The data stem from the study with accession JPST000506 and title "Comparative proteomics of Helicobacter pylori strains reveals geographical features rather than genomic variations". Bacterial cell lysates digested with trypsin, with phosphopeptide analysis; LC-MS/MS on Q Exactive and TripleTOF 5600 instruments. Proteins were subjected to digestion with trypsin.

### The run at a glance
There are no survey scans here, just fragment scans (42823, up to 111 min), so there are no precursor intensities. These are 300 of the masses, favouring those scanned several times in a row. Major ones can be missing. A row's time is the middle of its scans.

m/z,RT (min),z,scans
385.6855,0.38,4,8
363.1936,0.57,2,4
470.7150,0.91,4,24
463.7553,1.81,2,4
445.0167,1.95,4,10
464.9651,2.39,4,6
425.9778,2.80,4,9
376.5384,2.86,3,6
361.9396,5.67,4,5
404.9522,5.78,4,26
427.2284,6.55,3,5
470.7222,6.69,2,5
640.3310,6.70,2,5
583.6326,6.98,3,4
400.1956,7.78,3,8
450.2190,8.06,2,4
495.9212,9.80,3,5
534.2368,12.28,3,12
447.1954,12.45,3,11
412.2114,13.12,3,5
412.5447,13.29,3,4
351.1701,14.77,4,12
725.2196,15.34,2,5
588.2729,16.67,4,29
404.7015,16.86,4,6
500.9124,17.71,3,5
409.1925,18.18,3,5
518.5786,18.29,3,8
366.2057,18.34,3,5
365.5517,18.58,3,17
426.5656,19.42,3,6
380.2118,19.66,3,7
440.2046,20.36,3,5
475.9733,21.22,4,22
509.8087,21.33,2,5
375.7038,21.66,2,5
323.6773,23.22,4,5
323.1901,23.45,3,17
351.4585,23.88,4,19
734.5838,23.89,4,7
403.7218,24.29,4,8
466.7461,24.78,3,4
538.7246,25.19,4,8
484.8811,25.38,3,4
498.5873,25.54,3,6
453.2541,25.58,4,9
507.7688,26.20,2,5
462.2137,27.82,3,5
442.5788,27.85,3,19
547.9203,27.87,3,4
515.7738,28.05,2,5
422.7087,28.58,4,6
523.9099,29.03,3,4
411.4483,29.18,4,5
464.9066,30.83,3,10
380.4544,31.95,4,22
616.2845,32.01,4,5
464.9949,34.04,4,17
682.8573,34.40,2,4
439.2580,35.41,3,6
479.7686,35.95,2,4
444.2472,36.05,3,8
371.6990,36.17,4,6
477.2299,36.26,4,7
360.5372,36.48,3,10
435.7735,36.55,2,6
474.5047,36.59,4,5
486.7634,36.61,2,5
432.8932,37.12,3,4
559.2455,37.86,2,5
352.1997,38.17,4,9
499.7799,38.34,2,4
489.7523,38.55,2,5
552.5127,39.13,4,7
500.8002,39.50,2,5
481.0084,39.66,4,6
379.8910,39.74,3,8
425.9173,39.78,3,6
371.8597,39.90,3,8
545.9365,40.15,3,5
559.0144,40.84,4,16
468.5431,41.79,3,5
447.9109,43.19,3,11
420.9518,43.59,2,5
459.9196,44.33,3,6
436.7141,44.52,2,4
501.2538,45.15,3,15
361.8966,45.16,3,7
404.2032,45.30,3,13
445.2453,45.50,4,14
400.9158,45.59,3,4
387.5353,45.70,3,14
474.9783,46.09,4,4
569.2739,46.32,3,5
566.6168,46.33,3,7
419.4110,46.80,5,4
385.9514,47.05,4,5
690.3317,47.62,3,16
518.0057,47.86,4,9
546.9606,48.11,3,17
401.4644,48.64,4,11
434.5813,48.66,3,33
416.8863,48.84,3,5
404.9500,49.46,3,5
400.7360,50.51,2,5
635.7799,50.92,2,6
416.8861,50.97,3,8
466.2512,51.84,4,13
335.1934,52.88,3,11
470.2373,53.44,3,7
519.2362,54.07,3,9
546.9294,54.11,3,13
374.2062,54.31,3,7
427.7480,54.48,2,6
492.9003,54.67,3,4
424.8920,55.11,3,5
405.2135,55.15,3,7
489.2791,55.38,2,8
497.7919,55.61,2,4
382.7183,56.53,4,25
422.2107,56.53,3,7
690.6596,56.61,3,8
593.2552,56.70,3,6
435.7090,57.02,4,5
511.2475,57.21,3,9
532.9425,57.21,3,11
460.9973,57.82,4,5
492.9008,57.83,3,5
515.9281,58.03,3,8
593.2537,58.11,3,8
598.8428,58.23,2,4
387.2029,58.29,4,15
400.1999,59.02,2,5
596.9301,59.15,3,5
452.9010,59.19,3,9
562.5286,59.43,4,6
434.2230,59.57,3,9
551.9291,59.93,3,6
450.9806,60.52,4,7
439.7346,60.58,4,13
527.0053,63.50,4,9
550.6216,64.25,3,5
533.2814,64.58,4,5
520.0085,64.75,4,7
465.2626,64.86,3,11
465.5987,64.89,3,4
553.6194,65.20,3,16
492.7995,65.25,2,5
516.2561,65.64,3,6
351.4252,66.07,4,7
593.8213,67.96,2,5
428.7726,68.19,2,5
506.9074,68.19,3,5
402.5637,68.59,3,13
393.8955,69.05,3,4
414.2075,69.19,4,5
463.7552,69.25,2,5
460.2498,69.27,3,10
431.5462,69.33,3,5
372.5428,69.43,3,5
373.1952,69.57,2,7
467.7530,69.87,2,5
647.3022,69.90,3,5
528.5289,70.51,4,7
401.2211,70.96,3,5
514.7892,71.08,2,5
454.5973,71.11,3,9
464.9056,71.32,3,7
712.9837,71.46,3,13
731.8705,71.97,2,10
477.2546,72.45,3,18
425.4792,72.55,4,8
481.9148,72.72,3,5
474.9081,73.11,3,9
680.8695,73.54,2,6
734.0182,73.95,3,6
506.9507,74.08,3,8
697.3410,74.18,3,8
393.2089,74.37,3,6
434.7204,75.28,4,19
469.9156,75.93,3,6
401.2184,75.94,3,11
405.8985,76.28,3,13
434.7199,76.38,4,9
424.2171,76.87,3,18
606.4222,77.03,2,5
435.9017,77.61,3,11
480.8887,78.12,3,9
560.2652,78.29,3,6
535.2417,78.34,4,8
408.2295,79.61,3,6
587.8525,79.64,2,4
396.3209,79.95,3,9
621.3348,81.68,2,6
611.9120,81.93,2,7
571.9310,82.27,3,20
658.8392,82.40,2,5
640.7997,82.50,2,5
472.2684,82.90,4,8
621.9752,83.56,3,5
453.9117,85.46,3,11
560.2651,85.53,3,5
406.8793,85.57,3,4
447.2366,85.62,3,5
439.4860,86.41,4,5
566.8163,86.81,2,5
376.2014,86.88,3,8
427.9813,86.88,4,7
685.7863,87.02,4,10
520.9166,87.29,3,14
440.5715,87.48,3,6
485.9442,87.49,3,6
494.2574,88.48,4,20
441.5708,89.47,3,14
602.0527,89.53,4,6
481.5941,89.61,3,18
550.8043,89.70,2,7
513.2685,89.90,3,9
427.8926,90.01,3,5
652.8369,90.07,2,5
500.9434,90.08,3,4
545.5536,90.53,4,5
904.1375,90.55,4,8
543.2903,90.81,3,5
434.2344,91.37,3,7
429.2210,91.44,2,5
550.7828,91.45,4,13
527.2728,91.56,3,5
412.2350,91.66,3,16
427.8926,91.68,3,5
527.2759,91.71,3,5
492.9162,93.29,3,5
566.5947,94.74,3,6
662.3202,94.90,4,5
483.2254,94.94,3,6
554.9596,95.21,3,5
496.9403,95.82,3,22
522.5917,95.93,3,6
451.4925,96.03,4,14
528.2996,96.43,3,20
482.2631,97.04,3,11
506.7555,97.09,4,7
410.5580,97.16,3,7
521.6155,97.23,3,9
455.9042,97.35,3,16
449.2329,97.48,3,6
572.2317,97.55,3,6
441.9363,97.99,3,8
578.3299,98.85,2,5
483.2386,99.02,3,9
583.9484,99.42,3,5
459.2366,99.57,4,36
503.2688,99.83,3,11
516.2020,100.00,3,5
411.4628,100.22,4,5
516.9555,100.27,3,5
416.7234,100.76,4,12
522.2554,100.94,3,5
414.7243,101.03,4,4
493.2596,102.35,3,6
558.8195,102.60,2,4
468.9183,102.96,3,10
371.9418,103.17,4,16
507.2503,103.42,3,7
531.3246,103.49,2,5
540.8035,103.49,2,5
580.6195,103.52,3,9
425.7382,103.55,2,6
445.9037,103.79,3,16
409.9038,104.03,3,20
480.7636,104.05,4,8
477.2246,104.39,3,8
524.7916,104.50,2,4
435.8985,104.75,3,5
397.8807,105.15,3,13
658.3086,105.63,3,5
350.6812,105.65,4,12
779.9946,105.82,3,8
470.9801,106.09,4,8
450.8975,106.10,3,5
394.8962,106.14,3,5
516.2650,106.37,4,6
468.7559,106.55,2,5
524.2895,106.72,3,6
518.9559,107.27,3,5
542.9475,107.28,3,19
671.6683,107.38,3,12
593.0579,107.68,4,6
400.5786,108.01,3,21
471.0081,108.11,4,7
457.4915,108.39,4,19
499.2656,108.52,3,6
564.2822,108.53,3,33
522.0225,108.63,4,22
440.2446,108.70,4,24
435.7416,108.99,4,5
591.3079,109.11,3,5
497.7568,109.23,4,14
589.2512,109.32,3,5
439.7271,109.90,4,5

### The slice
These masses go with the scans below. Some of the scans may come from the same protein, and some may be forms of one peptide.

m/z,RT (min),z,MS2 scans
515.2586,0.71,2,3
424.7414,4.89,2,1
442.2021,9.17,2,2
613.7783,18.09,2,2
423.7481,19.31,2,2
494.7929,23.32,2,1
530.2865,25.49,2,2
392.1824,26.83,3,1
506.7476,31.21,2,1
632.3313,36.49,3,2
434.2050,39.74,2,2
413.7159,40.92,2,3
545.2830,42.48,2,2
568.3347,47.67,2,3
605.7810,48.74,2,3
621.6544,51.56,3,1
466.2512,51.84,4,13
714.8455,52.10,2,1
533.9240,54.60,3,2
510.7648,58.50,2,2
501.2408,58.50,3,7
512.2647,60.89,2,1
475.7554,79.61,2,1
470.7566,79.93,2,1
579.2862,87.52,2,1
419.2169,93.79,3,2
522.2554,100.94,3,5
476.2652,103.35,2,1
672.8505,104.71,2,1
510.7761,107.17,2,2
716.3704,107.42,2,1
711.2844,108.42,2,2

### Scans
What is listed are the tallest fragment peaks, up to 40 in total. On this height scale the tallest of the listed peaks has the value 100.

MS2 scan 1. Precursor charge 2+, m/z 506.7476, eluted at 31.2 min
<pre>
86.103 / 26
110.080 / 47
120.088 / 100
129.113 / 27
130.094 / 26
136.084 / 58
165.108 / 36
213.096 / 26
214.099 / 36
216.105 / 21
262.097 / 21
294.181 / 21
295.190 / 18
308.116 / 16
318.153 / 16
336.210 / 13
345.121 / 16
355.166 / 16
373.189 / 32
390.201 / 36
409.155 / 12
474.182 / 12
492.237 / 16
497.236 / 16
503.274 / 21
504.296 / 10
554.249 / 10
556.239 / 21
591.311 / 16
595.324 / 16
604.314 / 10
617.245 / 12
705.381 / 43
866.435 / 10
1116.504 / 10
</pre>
Assignments: 390.201 is y3+, 409.155 is b3+, 503.274 is y4+, 705.381 is y6+
Matches:
  FC(cam)TTINEK, probability 90%
Source protein: McrB family protein (F7218_00210, A0A7K1NY41)

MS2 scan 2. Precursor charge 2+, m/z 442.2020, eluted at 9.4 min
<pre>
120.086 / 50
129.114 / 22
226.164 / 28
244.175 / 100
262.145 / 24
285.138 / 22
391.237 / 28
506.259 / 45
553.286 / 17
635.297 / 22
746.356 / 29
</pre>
Assignments: 391.237 is y3+, 506.259 is y4+, 635.297 is y5+
Matches:
  M(ox)TEDFPK, probability 99%
Source protein: Lon protease (lon, A0A6F8EKQ1)

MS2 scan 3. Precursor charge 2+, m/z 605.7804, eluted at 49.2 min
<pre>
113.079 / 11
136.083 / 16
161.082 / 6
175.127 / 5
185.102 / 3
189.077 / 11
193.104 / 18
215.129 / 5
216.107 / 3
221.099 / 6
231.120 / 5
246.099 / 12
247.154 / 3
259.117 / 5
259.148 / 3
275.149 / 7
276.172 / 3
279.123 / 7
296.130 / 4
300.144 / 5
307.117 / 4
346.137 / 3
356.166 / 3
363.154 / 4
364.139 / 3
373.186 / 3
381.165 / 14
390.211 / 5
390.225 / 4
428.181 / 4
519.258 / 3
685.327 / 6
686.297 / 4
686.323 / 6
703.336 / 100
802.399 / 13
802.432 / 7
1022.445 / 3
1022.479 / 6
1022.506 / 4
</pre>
Assignments: 373.186 is y3-NH3+, 390.211 is y3+, 519.258 is y4+, 685.327 is y6-H2O+, 686.323 is y6-NH3+, 703.336 is y6+, 802.399 is y7+, 1022.479 is y9+
Matches:
  GMGYVPSENTR, probability 99%
Source protein: DNA-directed RNA polymerase subunit alpha (rpoA, Q9ZJT5)

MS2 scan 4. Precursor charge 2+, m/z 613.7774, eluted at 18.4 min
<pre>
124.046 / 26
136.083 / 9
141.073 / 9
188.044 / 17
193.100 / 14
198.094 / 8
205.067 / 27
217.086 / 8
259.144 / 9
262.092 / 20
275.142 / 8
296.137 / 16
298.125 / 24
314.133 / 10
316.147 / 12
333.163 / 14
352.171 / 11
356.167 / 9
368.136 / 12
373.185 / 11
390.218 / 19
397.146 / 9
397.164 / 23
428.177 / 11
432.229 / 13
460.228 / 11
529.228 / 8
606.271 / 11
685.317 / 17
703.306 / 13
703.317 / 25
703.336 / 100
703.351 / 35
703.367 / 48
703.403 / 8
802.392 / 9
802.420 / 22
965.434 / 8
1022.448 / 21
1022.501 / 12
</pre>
Against scan 3, this peptide measures about 15.99 Da heavier. Shared peaks include that scan's y6+, y7+ and y9+.
Assignments: 205.067 is b2+, 259.144 is y2-NH3+, 314.133 is PSE internal, 352.171 is y6++, 373.185 is y3-NH3+, 428.177 is PSEN internal, 529.228 is PSENT internal, 685.317 is y6-H2O+, 703.336 is y6+, 802.392 is y7+, 1022.501 is y9+
Matches:
  GM(ox)GYVPSENTR, probability 90%
Source protein: DNA-directed RNA polymerase subunit alpha (rpoA, Q9ZJT5)

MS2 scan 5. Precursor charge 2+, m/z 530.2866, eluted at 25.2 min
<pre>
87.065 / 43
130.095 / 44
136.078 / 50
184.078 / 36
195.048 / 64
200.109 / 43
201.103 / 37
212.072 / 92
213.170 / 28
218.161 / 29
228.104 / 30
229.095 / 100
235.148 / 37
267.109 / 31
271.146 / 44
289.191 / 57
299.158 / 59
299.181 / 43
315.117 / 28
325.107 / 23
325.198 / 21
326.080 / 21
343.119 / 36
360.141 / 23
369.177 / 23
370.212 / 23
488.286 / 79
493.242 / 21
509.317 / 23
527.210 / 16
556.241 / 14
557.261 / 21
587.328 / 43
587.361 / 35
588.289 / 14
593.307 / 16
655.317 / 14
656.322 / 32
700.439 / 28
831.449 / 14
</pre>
Assignments: 201.103 is a2+, 212.072 is b2-NH3+, 229.095 is b2+, 289.191 is y3+, 360.141 is b3+, 370.212 is VAQA internal, 488.286 is y5+, 587.361 is y6+, 700.439 is y7+
Matches:
  NNMIVAQAAK, probability 99%
Source protein: Hemolysin (B0X41_04830, A0AB36KBG7)

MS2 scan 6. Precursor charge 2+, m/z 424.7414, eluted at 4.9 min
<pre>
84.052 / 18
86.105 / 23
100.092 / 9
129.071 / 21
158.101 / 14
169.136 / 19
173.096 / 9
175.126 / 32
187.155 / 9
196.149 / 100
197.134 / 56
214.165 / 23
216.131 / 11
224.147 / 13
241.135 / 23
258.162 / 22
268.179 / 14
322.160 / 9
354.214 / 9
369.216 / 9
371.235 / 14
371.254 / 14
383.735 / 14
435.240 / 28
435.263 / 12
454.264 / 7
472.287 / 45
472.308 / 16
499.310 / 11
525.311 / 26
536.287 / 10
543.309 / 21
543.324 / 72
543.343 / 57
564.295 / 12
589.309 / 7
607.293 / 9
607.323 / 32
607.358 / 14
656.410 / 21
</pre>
Assignments: 322.160 is y2+, 435.240 is y3+, 472.287 is y4-CH4SO+, 536.287 is y4+, 543.324 is y5-CH4SO+, 589.309 is y5-H2O+, 607.323 is y5+, 656.410 is y6-CH4SO+
Matches:
  QIATIM(ox)R, probability 90%
Source protein: Lon protease (lon, A0A6F8EKQ1)

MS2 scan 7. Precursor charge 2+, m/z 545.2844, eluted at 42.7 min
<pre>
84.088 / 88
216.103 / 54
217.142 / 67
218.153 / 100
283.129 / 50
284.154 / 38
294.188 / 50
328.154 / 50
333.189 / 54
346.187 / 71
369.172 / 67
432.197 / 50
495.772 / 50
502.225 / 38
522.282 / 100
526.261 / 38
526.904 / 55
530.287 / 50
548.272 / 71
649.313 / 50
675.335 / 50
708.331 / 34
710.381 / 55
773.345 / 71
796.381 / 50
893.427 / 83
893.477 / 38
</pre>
Assignments: 218.153 is y2+, 548.272 is y5+, 649.313 is y6+, 796.381 is y7+, 893.427 is y8+
Matches:
  VPPFTSQDAK, probability 99%
Source protein: Outer membrane beta-barrel protein (RGC53_07320, A0AAW8XEP3)

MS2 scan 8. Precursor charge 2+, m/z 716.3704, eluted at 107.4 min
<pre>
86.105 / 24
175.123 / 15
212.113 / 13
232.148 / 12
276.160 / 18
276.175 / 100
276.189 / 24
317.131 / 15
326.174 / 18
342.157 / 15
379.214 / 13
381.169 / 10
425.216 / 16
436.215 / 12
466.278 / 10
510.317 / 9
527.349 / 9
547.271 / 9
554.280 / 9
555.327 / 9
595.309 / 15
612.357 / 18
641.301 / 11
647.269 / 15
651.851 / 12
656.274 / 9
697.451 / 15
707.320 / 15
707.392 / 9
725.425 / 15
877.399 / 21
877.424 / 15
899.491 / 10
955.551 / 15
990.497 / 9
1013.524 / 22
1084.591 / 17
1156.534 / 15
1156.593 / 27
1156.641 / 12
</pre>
Assignments: 317.131 is C(cam)GV internal, 425.216 is b4-NH3+, 555.327 is b5+, 595.309 is b6-NH3+, 612.357 is b6+, 651.851 is y12++, 707.320 is y6+, 725.425 is b7+, 877.424 is y8+, 990.497 is y9+, 1156.593 is b11+
Matches:
  ERGVLGIC(cam)GVDTR, probability 99%
Source protein: Carbamoyl phosphate synthase small chain (carA, A0ABD7CDD1)

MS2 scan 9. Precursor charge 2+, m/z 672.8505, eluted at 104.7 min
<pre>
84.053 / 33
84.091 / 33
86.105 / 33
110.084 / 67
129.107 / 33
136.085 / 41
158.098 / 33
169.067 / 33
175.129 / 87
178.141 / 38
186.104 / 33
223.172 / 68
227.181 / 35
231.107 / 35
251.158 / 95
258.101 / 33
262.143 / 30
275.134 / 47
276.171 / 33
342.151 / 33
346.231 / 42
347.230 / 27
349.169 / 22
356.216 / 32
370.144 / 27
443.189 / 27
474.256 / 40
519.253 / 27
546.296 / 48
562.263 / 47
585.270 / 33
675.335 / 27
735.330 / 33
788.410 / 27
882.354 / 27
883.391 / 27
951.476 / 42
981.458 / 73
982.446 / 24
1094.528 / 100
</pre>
Assignments: 276.171 is y2+, 519.253 is y4+, 735.330 is y6+, 981.458 is y8+, 1094.528 is y9+
Matches:
  HLLVFSENETR, probability 95%
Source protein: McrB family protein (F7218_00210, A0A7K1NY41)

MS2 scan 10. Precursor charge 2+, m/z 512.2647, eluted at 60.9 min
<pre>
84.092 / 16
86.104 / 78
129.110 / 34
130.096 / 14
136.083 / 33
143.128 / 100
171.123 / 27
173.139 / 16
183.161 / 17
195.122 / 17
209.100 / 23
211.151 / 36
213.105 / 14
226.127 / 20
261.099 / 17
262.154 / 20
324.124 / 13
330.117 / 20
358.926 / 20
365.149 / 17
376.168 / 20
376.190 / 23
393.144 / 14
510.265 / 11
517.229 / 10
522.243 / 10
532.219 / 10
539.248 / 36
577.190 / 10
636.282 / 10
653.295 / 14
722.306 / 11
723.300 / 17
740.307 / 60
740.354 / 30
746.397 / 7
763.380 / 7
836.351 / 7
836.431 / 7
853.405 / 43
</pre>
Assignments: 365.149 is SNY internal, 376.190 is y3+, 393.144 is YND internal, 539.248 is y4+, 653.295 is y5+, 722.306 is y6-H2O+, 723.300 is y6-NH3+, 740.307 is y6+, 853.405 is y7+
Matches:
  GILSNYNDK, probability 99%
Source protein: a variant or close relative of McrB family protein (F7218_00210, A0A7K1NY41)

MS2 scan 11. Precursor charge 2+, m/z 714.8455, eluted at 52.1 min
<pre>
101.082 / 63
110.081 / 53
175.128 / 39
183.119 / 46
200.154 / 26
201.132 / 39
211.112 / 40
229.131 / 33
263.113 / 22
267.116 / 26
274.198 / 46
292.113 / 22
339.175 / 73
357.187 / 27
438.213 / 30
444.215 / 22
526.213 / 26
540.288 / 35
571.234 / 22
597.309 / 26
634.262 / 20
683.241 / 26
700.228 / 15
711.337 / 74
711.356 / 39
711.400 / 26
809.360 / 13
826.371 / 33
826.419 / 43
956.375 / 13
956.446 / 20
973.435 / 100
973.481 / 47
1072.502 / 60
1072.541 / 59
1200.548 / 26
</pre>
Assignments: 211.112 is b2-H2O+, 540.288 is y4+, 597.309 is y5+, 711.356 is y6+, 809.360 is y7-NH3+, 826.371 is y7+, 973.435 is y8+, 1072.502 is y9+, 1200.548 is y10+
Matches:
  EVQVFDNGHEVR, probability 99%
Source protein: Outer membrane beta-barrel protein (RGC53_07320, A0AAW8XEP3)

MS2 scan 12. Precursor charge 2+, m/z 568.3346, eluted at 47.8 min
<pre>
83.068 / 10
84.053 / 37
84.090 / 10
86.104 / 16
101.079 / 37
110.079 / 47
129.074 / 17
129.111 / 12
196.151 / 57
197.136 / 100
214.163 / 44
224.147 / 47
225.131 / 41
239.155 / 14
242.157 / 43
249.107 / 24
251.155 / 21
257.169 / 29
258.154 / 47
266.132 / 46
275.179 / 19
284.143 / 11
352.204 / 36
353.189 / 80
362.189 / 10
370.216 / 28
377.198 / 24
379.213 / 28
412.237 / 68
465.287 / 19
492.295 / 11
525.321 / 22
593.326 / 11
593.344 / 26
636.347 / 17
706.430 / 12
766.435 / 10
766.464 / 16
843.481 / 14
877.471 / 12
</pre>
Assignments: 352.204 is b3-H2O+, 353.189 is b3-NH3+, 370.216 is b3+, 412.237 is y3+, 465.287 is b4-H2O+, 492.295 is LQIH internal, 525.321 is y4+, 593.344 is b5-H2O+, 636.347 is y5-NH3+, 706.430 is b6-H2O+, 766.464 is y6+, 843.481 is b7-H2O+
Matches:
  QLQLQIHQK, probability 90%
Source protein: a variant or close relative of Hemolysin (B0X41_04830, A0AB36KBG7)

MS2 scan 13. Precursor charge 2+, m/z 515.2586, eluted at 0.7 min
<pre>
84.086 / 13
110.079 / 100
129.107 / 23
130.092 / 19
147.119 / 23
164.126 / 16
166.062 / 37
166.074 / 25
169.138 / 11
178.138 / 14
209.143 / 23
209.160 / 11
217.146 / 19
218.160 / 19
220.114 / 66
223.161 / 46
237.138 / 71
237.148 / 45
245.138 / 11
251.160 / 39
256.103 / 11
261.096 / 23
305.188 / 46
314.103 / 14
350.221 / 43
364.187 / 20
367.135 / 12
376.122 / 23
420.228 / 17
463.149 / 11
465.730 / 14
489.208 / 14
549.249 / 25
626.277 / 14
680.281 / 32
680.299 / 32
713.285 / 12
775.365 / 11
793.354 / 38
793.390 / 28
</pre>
Assignments: 209.143 is a2+, 237.138 is b2+, 305.188 is y3+, 350.221 is b3+, 376.122 is MED internal, 465.730 is y8++, 489.208 is LMED internal, 549.249 is y5+, 680.299 is y6+, 775.365 is y7-H2O+, 793.390 is y7+
Matches:
  VHLMEDSAK, probability 99%
Source protein: Hemolysin (B0X41_04830, A0AB36KBG7)

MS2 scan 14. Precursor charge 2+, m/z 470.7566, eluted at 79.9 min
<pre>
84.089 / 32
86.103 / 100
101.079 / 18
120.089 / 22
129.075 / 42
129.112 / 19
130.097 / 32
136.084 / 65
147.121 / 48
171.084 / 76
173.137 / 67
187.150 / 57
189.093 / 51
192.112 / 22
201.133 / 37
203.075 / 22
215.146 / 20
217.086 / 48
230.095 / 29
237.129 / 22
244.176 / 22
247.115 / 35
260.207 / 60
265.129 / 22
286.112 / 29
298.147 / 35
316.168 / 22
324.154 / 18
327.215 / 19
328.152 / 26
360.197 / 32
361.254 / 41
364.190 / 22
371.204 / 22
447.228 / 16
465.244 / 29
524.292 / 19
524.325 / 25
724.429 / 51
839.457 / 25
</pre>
Assignments: 217.086 is b2+, 724.429 is y6+, 839.457 is y7+
Matches:
  TDSLYTLK, probability 85%
Source protein: Alpha-(1,3)-fucosyltransferase (AA973_04770, A0A1A9H8Y7)

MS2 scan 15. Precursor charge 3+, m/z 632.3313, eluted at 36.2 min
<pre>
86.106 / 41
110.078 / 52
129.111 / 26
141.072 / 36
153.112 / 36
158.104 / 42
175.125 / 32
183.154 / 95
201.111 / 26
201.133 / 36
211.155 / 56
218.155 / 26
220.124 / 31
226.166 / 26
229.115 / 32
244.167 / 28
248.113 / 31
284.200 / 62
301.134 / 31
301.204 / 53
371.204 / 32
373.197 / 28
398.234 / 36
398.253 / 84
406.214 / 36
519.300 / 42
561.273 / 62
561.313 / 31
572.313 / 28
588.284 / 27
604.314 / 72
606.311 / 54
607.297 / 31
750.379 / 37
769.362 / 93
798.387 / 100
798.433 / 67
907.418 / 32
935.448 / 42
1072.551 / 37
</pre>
Assignments: 244.167 is y2+, 398.234 is y4+, 572.313 is y6+, 750.379 is y14++, 798.387 is y8+, 935.448 is y9+
Matches:
  NAPIISVQHHPESSPGPK, probability 90%
Source protein: Carbamoyl phosphate synthase small chain (carA, A0ABD7CDD1)

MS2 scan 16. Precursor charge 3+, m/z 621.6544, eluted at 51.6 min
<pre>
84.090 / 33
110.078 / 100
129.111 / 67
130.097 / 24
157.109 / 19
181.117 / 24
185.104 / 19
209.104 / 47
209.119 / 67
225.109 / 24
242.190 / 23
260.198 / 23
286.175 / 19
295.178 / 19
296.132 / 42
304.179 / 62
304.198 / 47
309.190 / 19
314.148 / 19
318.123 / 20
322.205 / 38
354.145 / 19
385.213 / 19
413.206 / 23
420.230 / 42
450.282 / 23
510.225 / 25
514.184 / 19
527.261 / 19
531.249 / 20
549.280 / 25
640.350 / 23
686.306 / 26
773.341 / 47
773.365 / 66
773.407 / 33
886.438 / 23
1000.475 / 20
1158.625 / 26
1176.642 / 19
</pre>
Assignments: 209.104 is b2+, 260.198 is y2+, 304.179 is b3-H2O+, 354.145 is SHE internal, 413.206 is PSEV internal, 420.230 is y3+, 450.282 is b4+, 549.280 is y4+, 773.365 is y6+, 886.438 is y7+
Matches:
  HALKPSEVDISHEC(cam)LK, probability 90%
Source protein: Lon protease (lon, A0A6F8EKQ1) (or a close relative)

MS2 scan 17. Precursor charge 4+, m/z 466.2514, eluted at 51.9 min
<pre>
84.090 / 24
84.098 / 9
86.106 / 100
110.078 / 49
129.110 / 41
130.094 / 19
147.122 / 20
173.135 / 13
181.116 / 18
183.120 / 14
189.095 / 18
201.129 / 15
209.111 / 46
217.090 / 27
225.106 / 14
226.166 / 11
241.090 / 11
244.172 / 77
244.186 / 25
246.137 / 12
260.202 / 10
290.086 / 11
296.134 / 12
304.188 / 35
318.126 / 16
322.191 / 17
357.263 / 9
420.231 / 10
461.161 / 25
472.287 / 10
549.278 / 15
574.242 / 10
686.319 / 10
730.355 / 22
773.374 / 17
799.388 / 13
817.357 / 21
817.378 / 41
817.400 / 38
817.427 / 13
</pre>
Assignments: 183.120 is b5+++, 260.202 is y2+, 322.191 is b3+, 420.231 is y3+, 549.278 is y4+, 773.374 is y6+
Matches:
  HALKPSEVNISHEC(cam)LK, probability 90%
Source protein: Lon protease (lon, A0A6F8EKQ1)

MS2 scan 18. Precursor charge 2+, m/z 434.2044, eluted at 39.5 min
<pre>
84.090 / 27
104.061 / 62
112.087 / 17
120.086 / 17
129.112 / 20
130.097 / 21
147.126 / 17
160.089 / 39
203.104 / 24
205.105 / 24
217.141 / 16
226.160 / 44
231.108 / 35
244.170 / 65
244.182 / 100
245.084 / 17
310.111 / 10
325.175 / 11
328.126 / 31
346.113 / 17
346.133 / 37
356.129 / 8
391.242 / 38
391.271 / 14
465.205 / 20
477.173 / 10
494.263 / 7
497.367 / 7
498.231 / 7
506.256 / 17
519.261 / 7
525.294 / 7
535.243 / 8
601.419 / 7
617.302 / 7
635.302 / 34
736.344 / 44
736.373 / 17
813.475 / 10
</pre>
Assignments: 244.170 is y2+, 477.173 is b4+, 506.256 is y4+, 617.302 is y5-H2O+, 635.302 is y5+, 736.344 is y6+
Matches:
  MTEDFPK, probability 99%
Source protein: Lon protease (lon, A0A6F8EKQ1)

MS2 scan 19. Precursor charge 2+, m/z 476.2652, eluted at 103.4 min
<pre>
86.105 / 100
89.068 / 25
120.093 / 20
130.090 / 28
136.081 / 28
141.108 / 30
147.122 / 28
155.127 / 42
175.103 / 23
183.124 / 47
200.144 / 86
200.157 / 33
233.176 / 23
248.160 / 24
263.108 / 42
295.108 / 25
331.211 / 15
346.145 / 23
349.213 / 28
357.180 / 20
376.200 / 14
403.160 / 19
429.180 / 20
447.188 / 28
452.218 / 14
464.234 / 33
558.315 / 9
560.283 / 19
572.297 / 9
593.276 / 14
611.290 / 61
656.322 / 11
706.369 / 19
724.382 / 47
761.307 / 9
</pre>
Assignments: 248.160 is y2+, 349.213 is y3+, 464.234 is y4+, 706.369 is y6-H2O+, 724.382 is y6+
Matches:
  NIIFDTTK, probability 75%
Source protein: McrB family protein (F7218_00210, A0A7K1NY41), if the peptide is right

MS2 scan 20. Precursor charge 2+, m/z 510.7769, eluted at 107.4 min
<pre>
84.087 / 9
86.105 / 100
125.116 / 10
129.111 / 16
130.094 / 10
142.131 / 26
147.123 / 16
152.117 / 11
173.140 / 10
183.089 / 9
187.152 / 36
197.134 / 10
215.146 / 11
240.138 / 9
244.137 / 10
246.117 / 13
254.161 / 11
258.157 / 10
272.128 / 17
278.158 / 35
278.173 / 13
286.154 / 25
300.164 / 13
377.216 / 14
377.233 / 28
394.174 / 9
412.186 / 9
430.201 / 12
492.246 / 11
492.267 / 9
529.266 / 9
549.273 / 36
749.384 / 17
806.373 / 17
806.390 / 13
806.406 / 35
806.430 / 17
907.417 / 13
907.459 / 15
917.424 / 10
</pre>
Assignments: 278.158 is y2+, 377.216 is y3+, 492.246 is y4+, 549.273 is y5+, 749.384 is y7+, 806.406 is y8+, 907.459 is y9+
Matches:
  LTGSLGDVMK, probability 99%
Source protein: Lon protease (lon, A0A6F8EKQ1)

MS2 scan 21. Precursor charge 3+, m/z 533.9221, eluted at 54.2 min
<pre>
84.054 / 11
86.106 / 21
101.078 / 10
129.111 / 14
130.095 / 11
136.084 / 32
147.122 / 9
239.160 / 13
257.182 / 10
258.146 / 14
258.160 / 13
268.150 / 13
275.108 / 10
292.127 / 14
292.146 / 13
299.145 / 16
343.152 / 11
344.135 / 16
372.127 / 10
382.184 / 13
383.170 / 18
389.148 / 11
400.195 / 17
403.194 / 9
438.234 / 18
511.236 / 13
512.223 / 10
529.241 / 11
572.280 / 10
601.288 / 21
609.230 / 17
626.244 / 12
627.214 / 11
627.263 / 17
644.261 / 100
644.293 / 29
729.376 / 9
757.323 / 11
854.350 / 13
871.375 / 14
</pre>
Assignments: 258.146 is y2-NH3+, 382.184 is b3-H2O+, 383.170 is b3-NH3+, 400.195 is b3+, 438.234 is y3+, 529.241 is b4+, 601.288 is y4+, 626.244 is b5-H2O+, 644.261 is b5+, 854.350 is b7-NH3+, 871.375 is b7+
Matches:
  QRDEDLNQYYQK, probability 99%
Source protein: Lon protease (lon, A0A6F8EKQ1)

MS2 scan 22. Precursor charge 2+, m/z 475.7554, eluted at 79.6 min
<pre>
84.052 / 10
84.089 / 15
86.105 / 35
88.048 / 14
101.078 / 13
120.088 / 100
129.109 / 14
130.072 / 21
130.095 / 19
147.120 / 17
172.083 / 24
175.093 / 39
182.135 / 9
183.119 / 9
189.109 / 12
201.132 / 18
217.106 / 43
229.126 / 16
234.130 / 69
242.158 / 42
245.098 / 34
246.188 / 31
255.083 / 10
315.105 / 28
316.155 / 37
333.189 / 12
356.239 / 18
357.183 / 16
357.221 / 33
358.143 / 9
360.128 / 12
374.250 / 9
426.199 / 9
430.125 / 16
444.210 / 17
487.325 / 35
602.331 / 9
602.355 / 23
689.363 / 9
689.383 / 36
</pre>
Assignments: 487.325 is y4+, 602.355 is y5+, 689.383 is y6+
Matches:
  NFSDLQVK, probability 90%
Source protein: Cbb3-type cytochrome c oxidase subunit CcoP (ccoP, O87196)

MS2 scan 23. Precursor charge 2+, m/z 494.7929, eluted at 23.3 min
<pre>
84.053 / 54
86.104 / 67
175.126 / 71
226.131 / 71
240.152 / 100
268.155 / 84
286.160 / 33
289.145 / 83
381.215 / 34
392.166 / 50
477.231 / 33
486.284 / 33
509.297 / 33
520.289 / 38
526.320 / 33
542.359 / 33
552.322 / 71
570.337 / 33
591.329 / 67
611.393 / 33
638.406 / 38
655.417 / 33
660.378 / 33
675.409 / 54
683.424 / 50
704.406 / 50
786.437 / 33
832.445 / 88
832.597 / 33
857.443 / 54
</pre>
Assignments: 486.284 is prec-NH3++, 520.289 is y4+, 552.322 is b5-H2O+, 570.337 is b5+, 591.329 is y5+, 683.424 is b6+, 704.406 is y6+
Matches:
  RQIATIMR, probability 99%
Source protein: Lon protease (lon, A0A6F8EKQ1)

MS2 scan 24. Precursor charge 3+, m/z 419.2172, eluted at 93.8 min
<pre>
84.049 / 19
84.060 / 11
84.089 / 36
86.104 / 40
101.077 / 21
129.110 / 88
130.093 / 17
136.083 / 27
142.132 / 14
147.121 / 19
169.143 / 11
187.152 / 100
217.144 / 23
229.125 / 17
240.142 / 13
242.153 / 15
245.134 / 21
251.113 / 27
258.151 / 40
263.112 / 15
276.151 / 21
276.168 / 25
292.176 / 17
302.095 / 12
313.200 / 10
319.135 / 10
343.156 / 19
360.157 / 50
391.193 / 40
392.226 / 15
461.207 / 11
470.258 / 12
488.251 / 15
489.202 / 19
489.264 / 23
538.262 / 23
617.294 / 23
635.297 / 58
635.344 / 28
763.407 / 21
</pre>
Assignments: 276.151 is y2+, 617.294 is y5-H2O+, 635.297 is y5+, 763.407 is y6+
Matches:
  TLDYKPFDEK, probability 90%
Source protein: Carbamoyl phosphate synthase small chain (carA, A0ABD7CDD1)

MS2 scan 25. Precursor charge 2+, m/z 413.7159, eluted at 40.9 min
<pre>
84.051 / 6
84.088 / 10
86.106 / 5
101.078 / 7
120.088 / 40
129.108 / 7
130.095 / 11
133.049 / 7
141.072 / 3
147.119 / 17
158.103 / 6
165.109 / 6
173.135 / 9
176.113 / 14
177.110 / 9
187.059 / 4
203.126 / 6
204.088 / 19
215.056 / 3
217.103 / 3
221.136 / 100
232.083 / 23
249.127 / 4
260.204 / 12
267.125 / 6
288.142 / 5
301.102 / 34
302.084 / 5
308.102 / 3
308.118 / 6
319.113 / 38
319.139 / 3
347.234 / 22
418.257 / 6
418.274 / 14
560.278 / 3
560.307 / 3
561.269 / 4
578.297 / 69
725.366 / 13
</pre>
Assignments: 221.136 is a2+, 249.127 is b2+, 260.204 is y2+, 301.102 is C(cam)AS-H2O internal, 319.113 is C(cam)AS internal, 347.234 is y3+, 418.274 is y4+, 560.278 is y5-H2O+, 561.269 is y5-NH3+, 578.297 is y5+, 725.366 is y6+
Matches:
  TFC(cam)ASLK, probability 99%
Source protein: Hemolysin (B0X41_04830, A0AB36KBG7)

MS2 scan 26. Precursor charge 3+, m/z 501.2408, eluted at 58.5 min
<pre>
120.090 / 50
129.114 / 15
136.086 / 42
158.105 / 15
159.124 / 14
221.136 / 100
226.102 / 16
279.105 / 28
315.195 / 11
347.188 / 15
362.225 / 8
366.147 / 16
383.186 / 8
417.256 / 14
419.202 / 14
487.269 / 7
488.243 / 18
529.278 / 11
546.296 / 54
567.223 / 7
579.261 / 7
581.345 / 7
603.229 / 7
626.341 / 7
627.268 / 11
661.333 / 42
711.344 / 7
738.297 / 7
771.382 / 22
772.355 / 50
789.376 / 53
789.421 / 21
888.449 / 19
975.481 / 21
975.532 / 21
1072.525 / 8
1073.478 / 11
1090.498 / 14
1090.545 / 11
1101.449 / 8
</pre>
Assignments: 129.114 is imm(R), 417.256 is y3+, 488.243 is y8++, 529.278 is y4-NH3+, 546.296 is y4+, 661.333 is y5+, 771.382 is y6-H2O+, 772.355 is y6-NH3+, 789.376 is y6+, 888.449 is y7+, 975.481 is y8+, 1073.478 is y9-NH3+, 1090.498 is y9+
Matches:
  TFYDSVQDENKR, probability 99%
Source protein: ParA family protein (F7218_06270, A0A1Q2PBS4)

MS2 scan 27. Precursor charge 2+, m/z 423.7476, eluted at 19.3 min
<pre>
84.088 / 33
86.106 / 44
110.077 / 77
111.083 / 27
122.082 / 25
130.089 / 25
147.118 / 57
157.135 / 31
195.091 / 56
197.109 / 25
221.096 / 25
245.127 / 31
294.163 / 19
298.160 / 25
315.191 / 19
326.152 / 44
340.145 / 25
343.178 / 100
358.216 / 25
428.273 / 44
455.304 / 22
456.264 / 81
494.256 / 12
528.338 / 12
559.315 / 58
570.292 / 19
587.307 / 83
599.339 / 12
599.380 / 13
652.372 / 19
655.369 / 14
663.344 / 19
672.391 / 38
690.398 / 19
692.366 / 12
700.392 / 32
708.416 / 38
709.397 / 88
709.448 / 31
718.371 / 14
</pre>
Assignments: 130.089 is y1-NH3+, 197.109 is b2-NH3+, 326.152 is b3-NH3+, 343.178 is b3+, 456.264 is b4+, 587.307 is b5+, 672.391 is y6-H2O+, 690.398 is y6+, 700.392 is b6+
Matches:
  RGELMLK, probability 95%
Source protein: ParA family protein (F7218_06270, A0A1Q2PBS4)

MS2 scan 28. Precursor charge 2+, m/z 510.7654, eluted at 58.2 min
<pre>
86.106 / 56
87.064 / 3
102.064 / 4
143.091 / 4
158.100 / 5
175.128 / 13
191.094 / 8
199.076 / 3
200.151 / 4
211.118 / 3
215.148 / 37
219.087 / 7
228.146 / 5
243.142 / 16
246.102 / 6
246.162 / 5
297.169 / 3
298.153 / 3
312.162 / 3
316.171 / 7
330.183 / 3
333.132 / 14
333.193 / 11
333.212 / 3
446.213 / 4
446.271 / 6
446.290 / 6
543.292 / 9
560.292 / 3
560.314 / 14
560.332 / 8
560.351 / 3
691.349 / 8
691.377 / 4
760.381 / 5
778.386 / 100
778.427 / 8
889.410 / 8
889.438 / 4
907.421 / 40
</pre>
Assignments: 228.146 is y2-H2O+, 333.193 is y3+, 446.271 is y4+, 543.292 is y5-NH3+, 560.314 is y5+, 691.349 is y6+, 760.381 is y7-H2O+, 778.386 is y7+, 889.410 is y8-H2O+, 907.421 is y8+
Matches:
  IESMNLSAR, probability 99%
Source protein: DNA-directed RNA polymerase subunit alpha (rpoA, Q9ZJT5)

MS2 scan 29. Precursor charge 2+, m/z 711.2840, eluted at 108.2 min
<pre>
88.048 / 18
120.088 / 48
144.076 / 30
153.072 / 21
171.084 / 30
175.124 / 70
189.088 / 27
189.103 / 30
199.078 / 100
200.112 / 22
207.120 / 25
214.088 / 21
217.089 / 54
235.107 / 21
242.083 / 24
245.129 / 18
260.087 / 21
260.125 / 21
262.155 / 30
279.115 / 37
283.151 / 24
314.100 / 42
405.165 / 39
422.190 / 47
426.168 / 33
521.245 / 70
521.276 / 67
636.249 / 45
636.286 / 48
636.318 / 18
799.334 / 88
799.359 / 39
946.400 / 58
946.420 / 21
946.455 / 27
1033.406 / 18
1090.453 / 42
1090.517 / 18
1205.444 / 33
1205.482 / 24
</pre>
Assignments: 189.088 is a2+, 260.087 is DGS internal, 262.155 is y2+, 314.100 is b3-H2O+, 521.245 is y4+, 636.286 is y5+, 799.334 is y6+, 946.400 is y7+, 1090.453 is y9+, 1205.482 is y10+
Matches:
  DTDGSFYDVC(cam)SR, probability 99%
Source protein: Outer membrane beta-barrel protein (RGC53_07320, A0AAW8XEP3)

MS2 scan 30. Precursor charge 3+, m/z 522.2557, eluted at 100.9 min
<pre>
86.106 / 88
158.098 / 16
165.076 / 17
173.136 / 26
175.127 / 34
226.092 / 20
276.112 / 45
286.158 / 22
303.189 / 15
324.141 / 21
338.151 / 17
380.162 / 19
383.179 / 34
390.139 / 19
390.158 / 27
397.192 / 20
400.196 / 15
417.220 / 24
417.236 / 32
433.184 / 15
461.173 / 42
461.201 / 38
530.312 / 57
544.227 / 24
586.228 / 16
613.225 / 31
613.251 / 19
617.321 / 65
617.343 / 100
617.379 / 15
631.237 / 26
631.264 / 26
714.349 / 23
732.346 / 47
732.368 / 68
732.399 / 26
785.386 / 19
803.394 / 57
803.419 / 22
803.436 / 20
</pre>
Assignments: 390.139 is b3+, 400.196 is y3-NH3+, 417.220 is y3+, 433.184 is a4+, 461.173 is b4+, 530.312 is y4+, 544.227 is b5-H2O+, 617.343 is y5+, 714.349 is y6-H2O+, 732.368 is y6+, 785.386 is y7-H2O+, 803.394 is y7+
Matches:
  M(ox)QNATSLADSLNQR, probability 99%
Source protein: Hemolysin (B0X41_04830, A0AB36KBG7)

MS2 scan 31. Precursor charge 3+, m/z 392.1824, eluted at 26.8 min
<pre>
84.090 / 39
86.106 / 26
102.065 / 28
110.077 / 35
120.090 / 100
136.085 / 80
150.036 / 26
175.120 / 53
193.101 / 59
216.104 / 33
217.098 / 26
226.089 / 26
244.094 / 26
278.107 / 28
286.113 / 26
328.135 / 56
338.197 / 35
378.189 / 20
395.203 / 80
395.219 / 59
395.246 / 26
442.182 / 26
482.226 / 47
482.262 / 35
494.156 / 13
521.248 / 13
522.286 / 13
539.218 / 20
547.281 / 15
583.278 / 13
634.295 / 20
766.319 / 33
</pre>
Assignments: 175.120 is y1+, 244.094 is b2+, 395.203 is y3+, 482.226 is y4+, 583.278 is y5+
Matches:
  ENFSNTSGYR, probability 99%
Source protein: Hemolysin (B0X41_04830, A0AB36KBG7)

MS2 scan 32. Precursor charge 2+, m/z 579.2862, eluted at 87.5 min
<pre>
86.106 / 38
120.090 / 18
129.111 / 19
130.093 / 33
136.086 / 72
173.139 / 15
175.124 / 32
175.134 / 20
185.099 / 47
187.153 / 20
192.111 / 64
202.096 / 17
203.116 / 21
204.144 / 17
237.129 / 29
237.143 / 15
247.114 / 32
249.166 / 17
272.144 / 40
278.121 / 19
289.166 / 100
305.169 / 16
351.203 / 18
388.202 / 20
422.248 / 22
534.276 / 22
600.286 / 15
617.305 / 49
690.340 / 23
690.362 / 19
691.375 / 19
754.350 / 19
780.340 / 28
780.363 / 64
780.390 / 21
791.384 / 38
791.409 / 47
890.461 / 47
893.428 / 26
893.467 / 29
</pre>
Assignments: 289.166 is y2+, 617.305 is y5+, 780.363 is y6+
Matches:
  YTIYNVN(deam)NR, probability 50%
  YTIYN(deam)VNNR, probability 10%
  YTIYNVNN(deam)R, probability 5%
Localization is not certain.
Source protein: Hemolysin (B0X41_04830, A0AB36KBG7), if the peptide is right

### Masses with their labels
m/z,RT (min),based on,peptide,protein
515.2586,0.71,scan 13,VHLMEDSAK,Hemolysin (A0AB36KBG7)
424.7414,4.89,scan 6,QIATIM(ox)R,lon
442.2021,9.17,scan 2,M(ox)TEDFPK,lon
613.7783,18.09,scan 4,GM(ox)GYVPSENTR,rpoA
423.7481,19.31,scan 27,RGELMLK,ParA family protein (A0A1Q2PBS4)
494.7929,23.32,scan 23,RQIATIMR,lon
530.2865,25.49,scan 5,NNMIVAQAAK,Hemolysin (A0AB36KBG7)
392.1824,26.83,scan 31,ENFSNTSGYR,Hemolysin (A0AB36KBG7)
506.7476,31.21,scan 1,FC(cam)TTINEK,McrB family protein (A0A7K1NY41)
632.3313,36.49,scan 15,NAPIISVQHHPESSPGPK,carA
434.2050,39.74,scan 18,MTEDFPK,lon
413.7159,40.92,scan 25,TFC(cam)ASLK,Hemolysin (A0AB36KBG7)
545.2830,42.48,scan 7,VPPFTSQDAK,Outer membrane beta-barrel protein (A0AAW8XEP3)
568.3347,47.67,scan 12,QLQLQIHQK,a variant or close relative of Hemolysin (A0AB36KBG7)
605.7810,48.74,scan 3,GMGYVPSENTR,rpoA
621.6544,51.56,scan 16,HALKPSEVDISHEC(cam)LK,lon (or a close relative)
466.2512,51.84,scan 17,HALKPSEVNISHEC(cam)LK,lon
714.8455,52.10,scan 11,EVQVFDNGHEVR,Outer membrane beta-barrel protein (A0AAW8XEP3)
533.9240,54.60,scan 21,QRDEDLNQYYQK,lon
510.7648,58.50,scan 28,IESMNLSAR,rpoA
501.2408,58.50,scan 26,TFYDSVQDENKR,ParA family protein (A0A1Q2PBS4)
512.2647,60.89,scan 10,GILSNYNDK,a variant or close relative of McrB family protein (A0A7K1NY41)
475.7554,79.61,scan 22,NFSDLQVK,ccoP
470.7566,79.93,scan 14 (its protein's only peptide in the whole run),TDSLYTLK,"Alpha-(1,3)-fucosyltransferase (A0A1A9H8Y7) (rests on one peptide)"
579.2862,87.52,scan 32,YTIYNVN(deam)NR (only a guess),"Hemolysin (A0AB36KBG7), if the peptide is right"
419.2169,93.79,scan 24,TLDYKPFDEK,carA
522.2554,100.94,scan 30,M(ox)QNATSLADSLNQR,Hemolysin (A0AB36KBG7)
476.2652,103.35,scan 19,NIIFDTTK (uncertain),"McrB family protein (A0A7K1NY41), if the peptide is right"
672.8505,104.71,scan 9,HLLVFSENETR,McrB family protein (A0A7K1NY41)
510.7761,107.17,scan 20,LTGSLGDVMK,lon
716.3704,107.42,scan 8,ERGVLGIC(cam)GVDTR,carA
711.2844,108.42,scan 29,DTDGSFYDVC(cam)SR,Outer membrane beta-barrel protein (A0AAW8XEP3)

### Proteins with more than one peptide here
- Scans 1, 9 and 10: 3 peptides of McrB family protein (F7218_00210, A0A7K1NY41) or of its close relatives. Scan 19 may belong here too.
- Scans 2, 6, 16, 17, 18, 20, 21 and 23: 7 peptides of Lon protease (lon, A0A6F8EKQ1). These scans cover residues 1-7, 244-255, 526-541, 558-565 and 667-676 of its 834 residues. 1 of the peptides could also come from a close relative.
- Scans 3, 4 and 28: 2 peptides of DNA-directed RNA polymerase subunit alpha (rpoA, Q9ZJT5). These scans cover residues 156-166 and 261-269 of its 344 residues.
- Scans 5, 12, 13, 25, 30 and 31: 6 peptides of Hemolysin (B0X41_04830, A0AB36KBG7) or of its close relatives. Scan 32 may belong here too.
- Scans 7, 11 and 29: 3 peptides of Outer membrane beta-barrel protein (RGC53_07320, A0AAW8XEP3). These scans cover residues 253-262 and 464-487 of its 750 residues.
- Scans 8, 15 and 24: 3 peptides of Carbamoyl phosphate synthase small chain (carA, A0ABD7CDD1). These scans cover residues 100-112, 174-183 and 342-359 of its 375 residues.
- Scans 26 and 27: 2 peptides of ParA family protein (F7218_06270, A0A1Q2PBS4). These scans cover residues 98-115 of its 265 residues.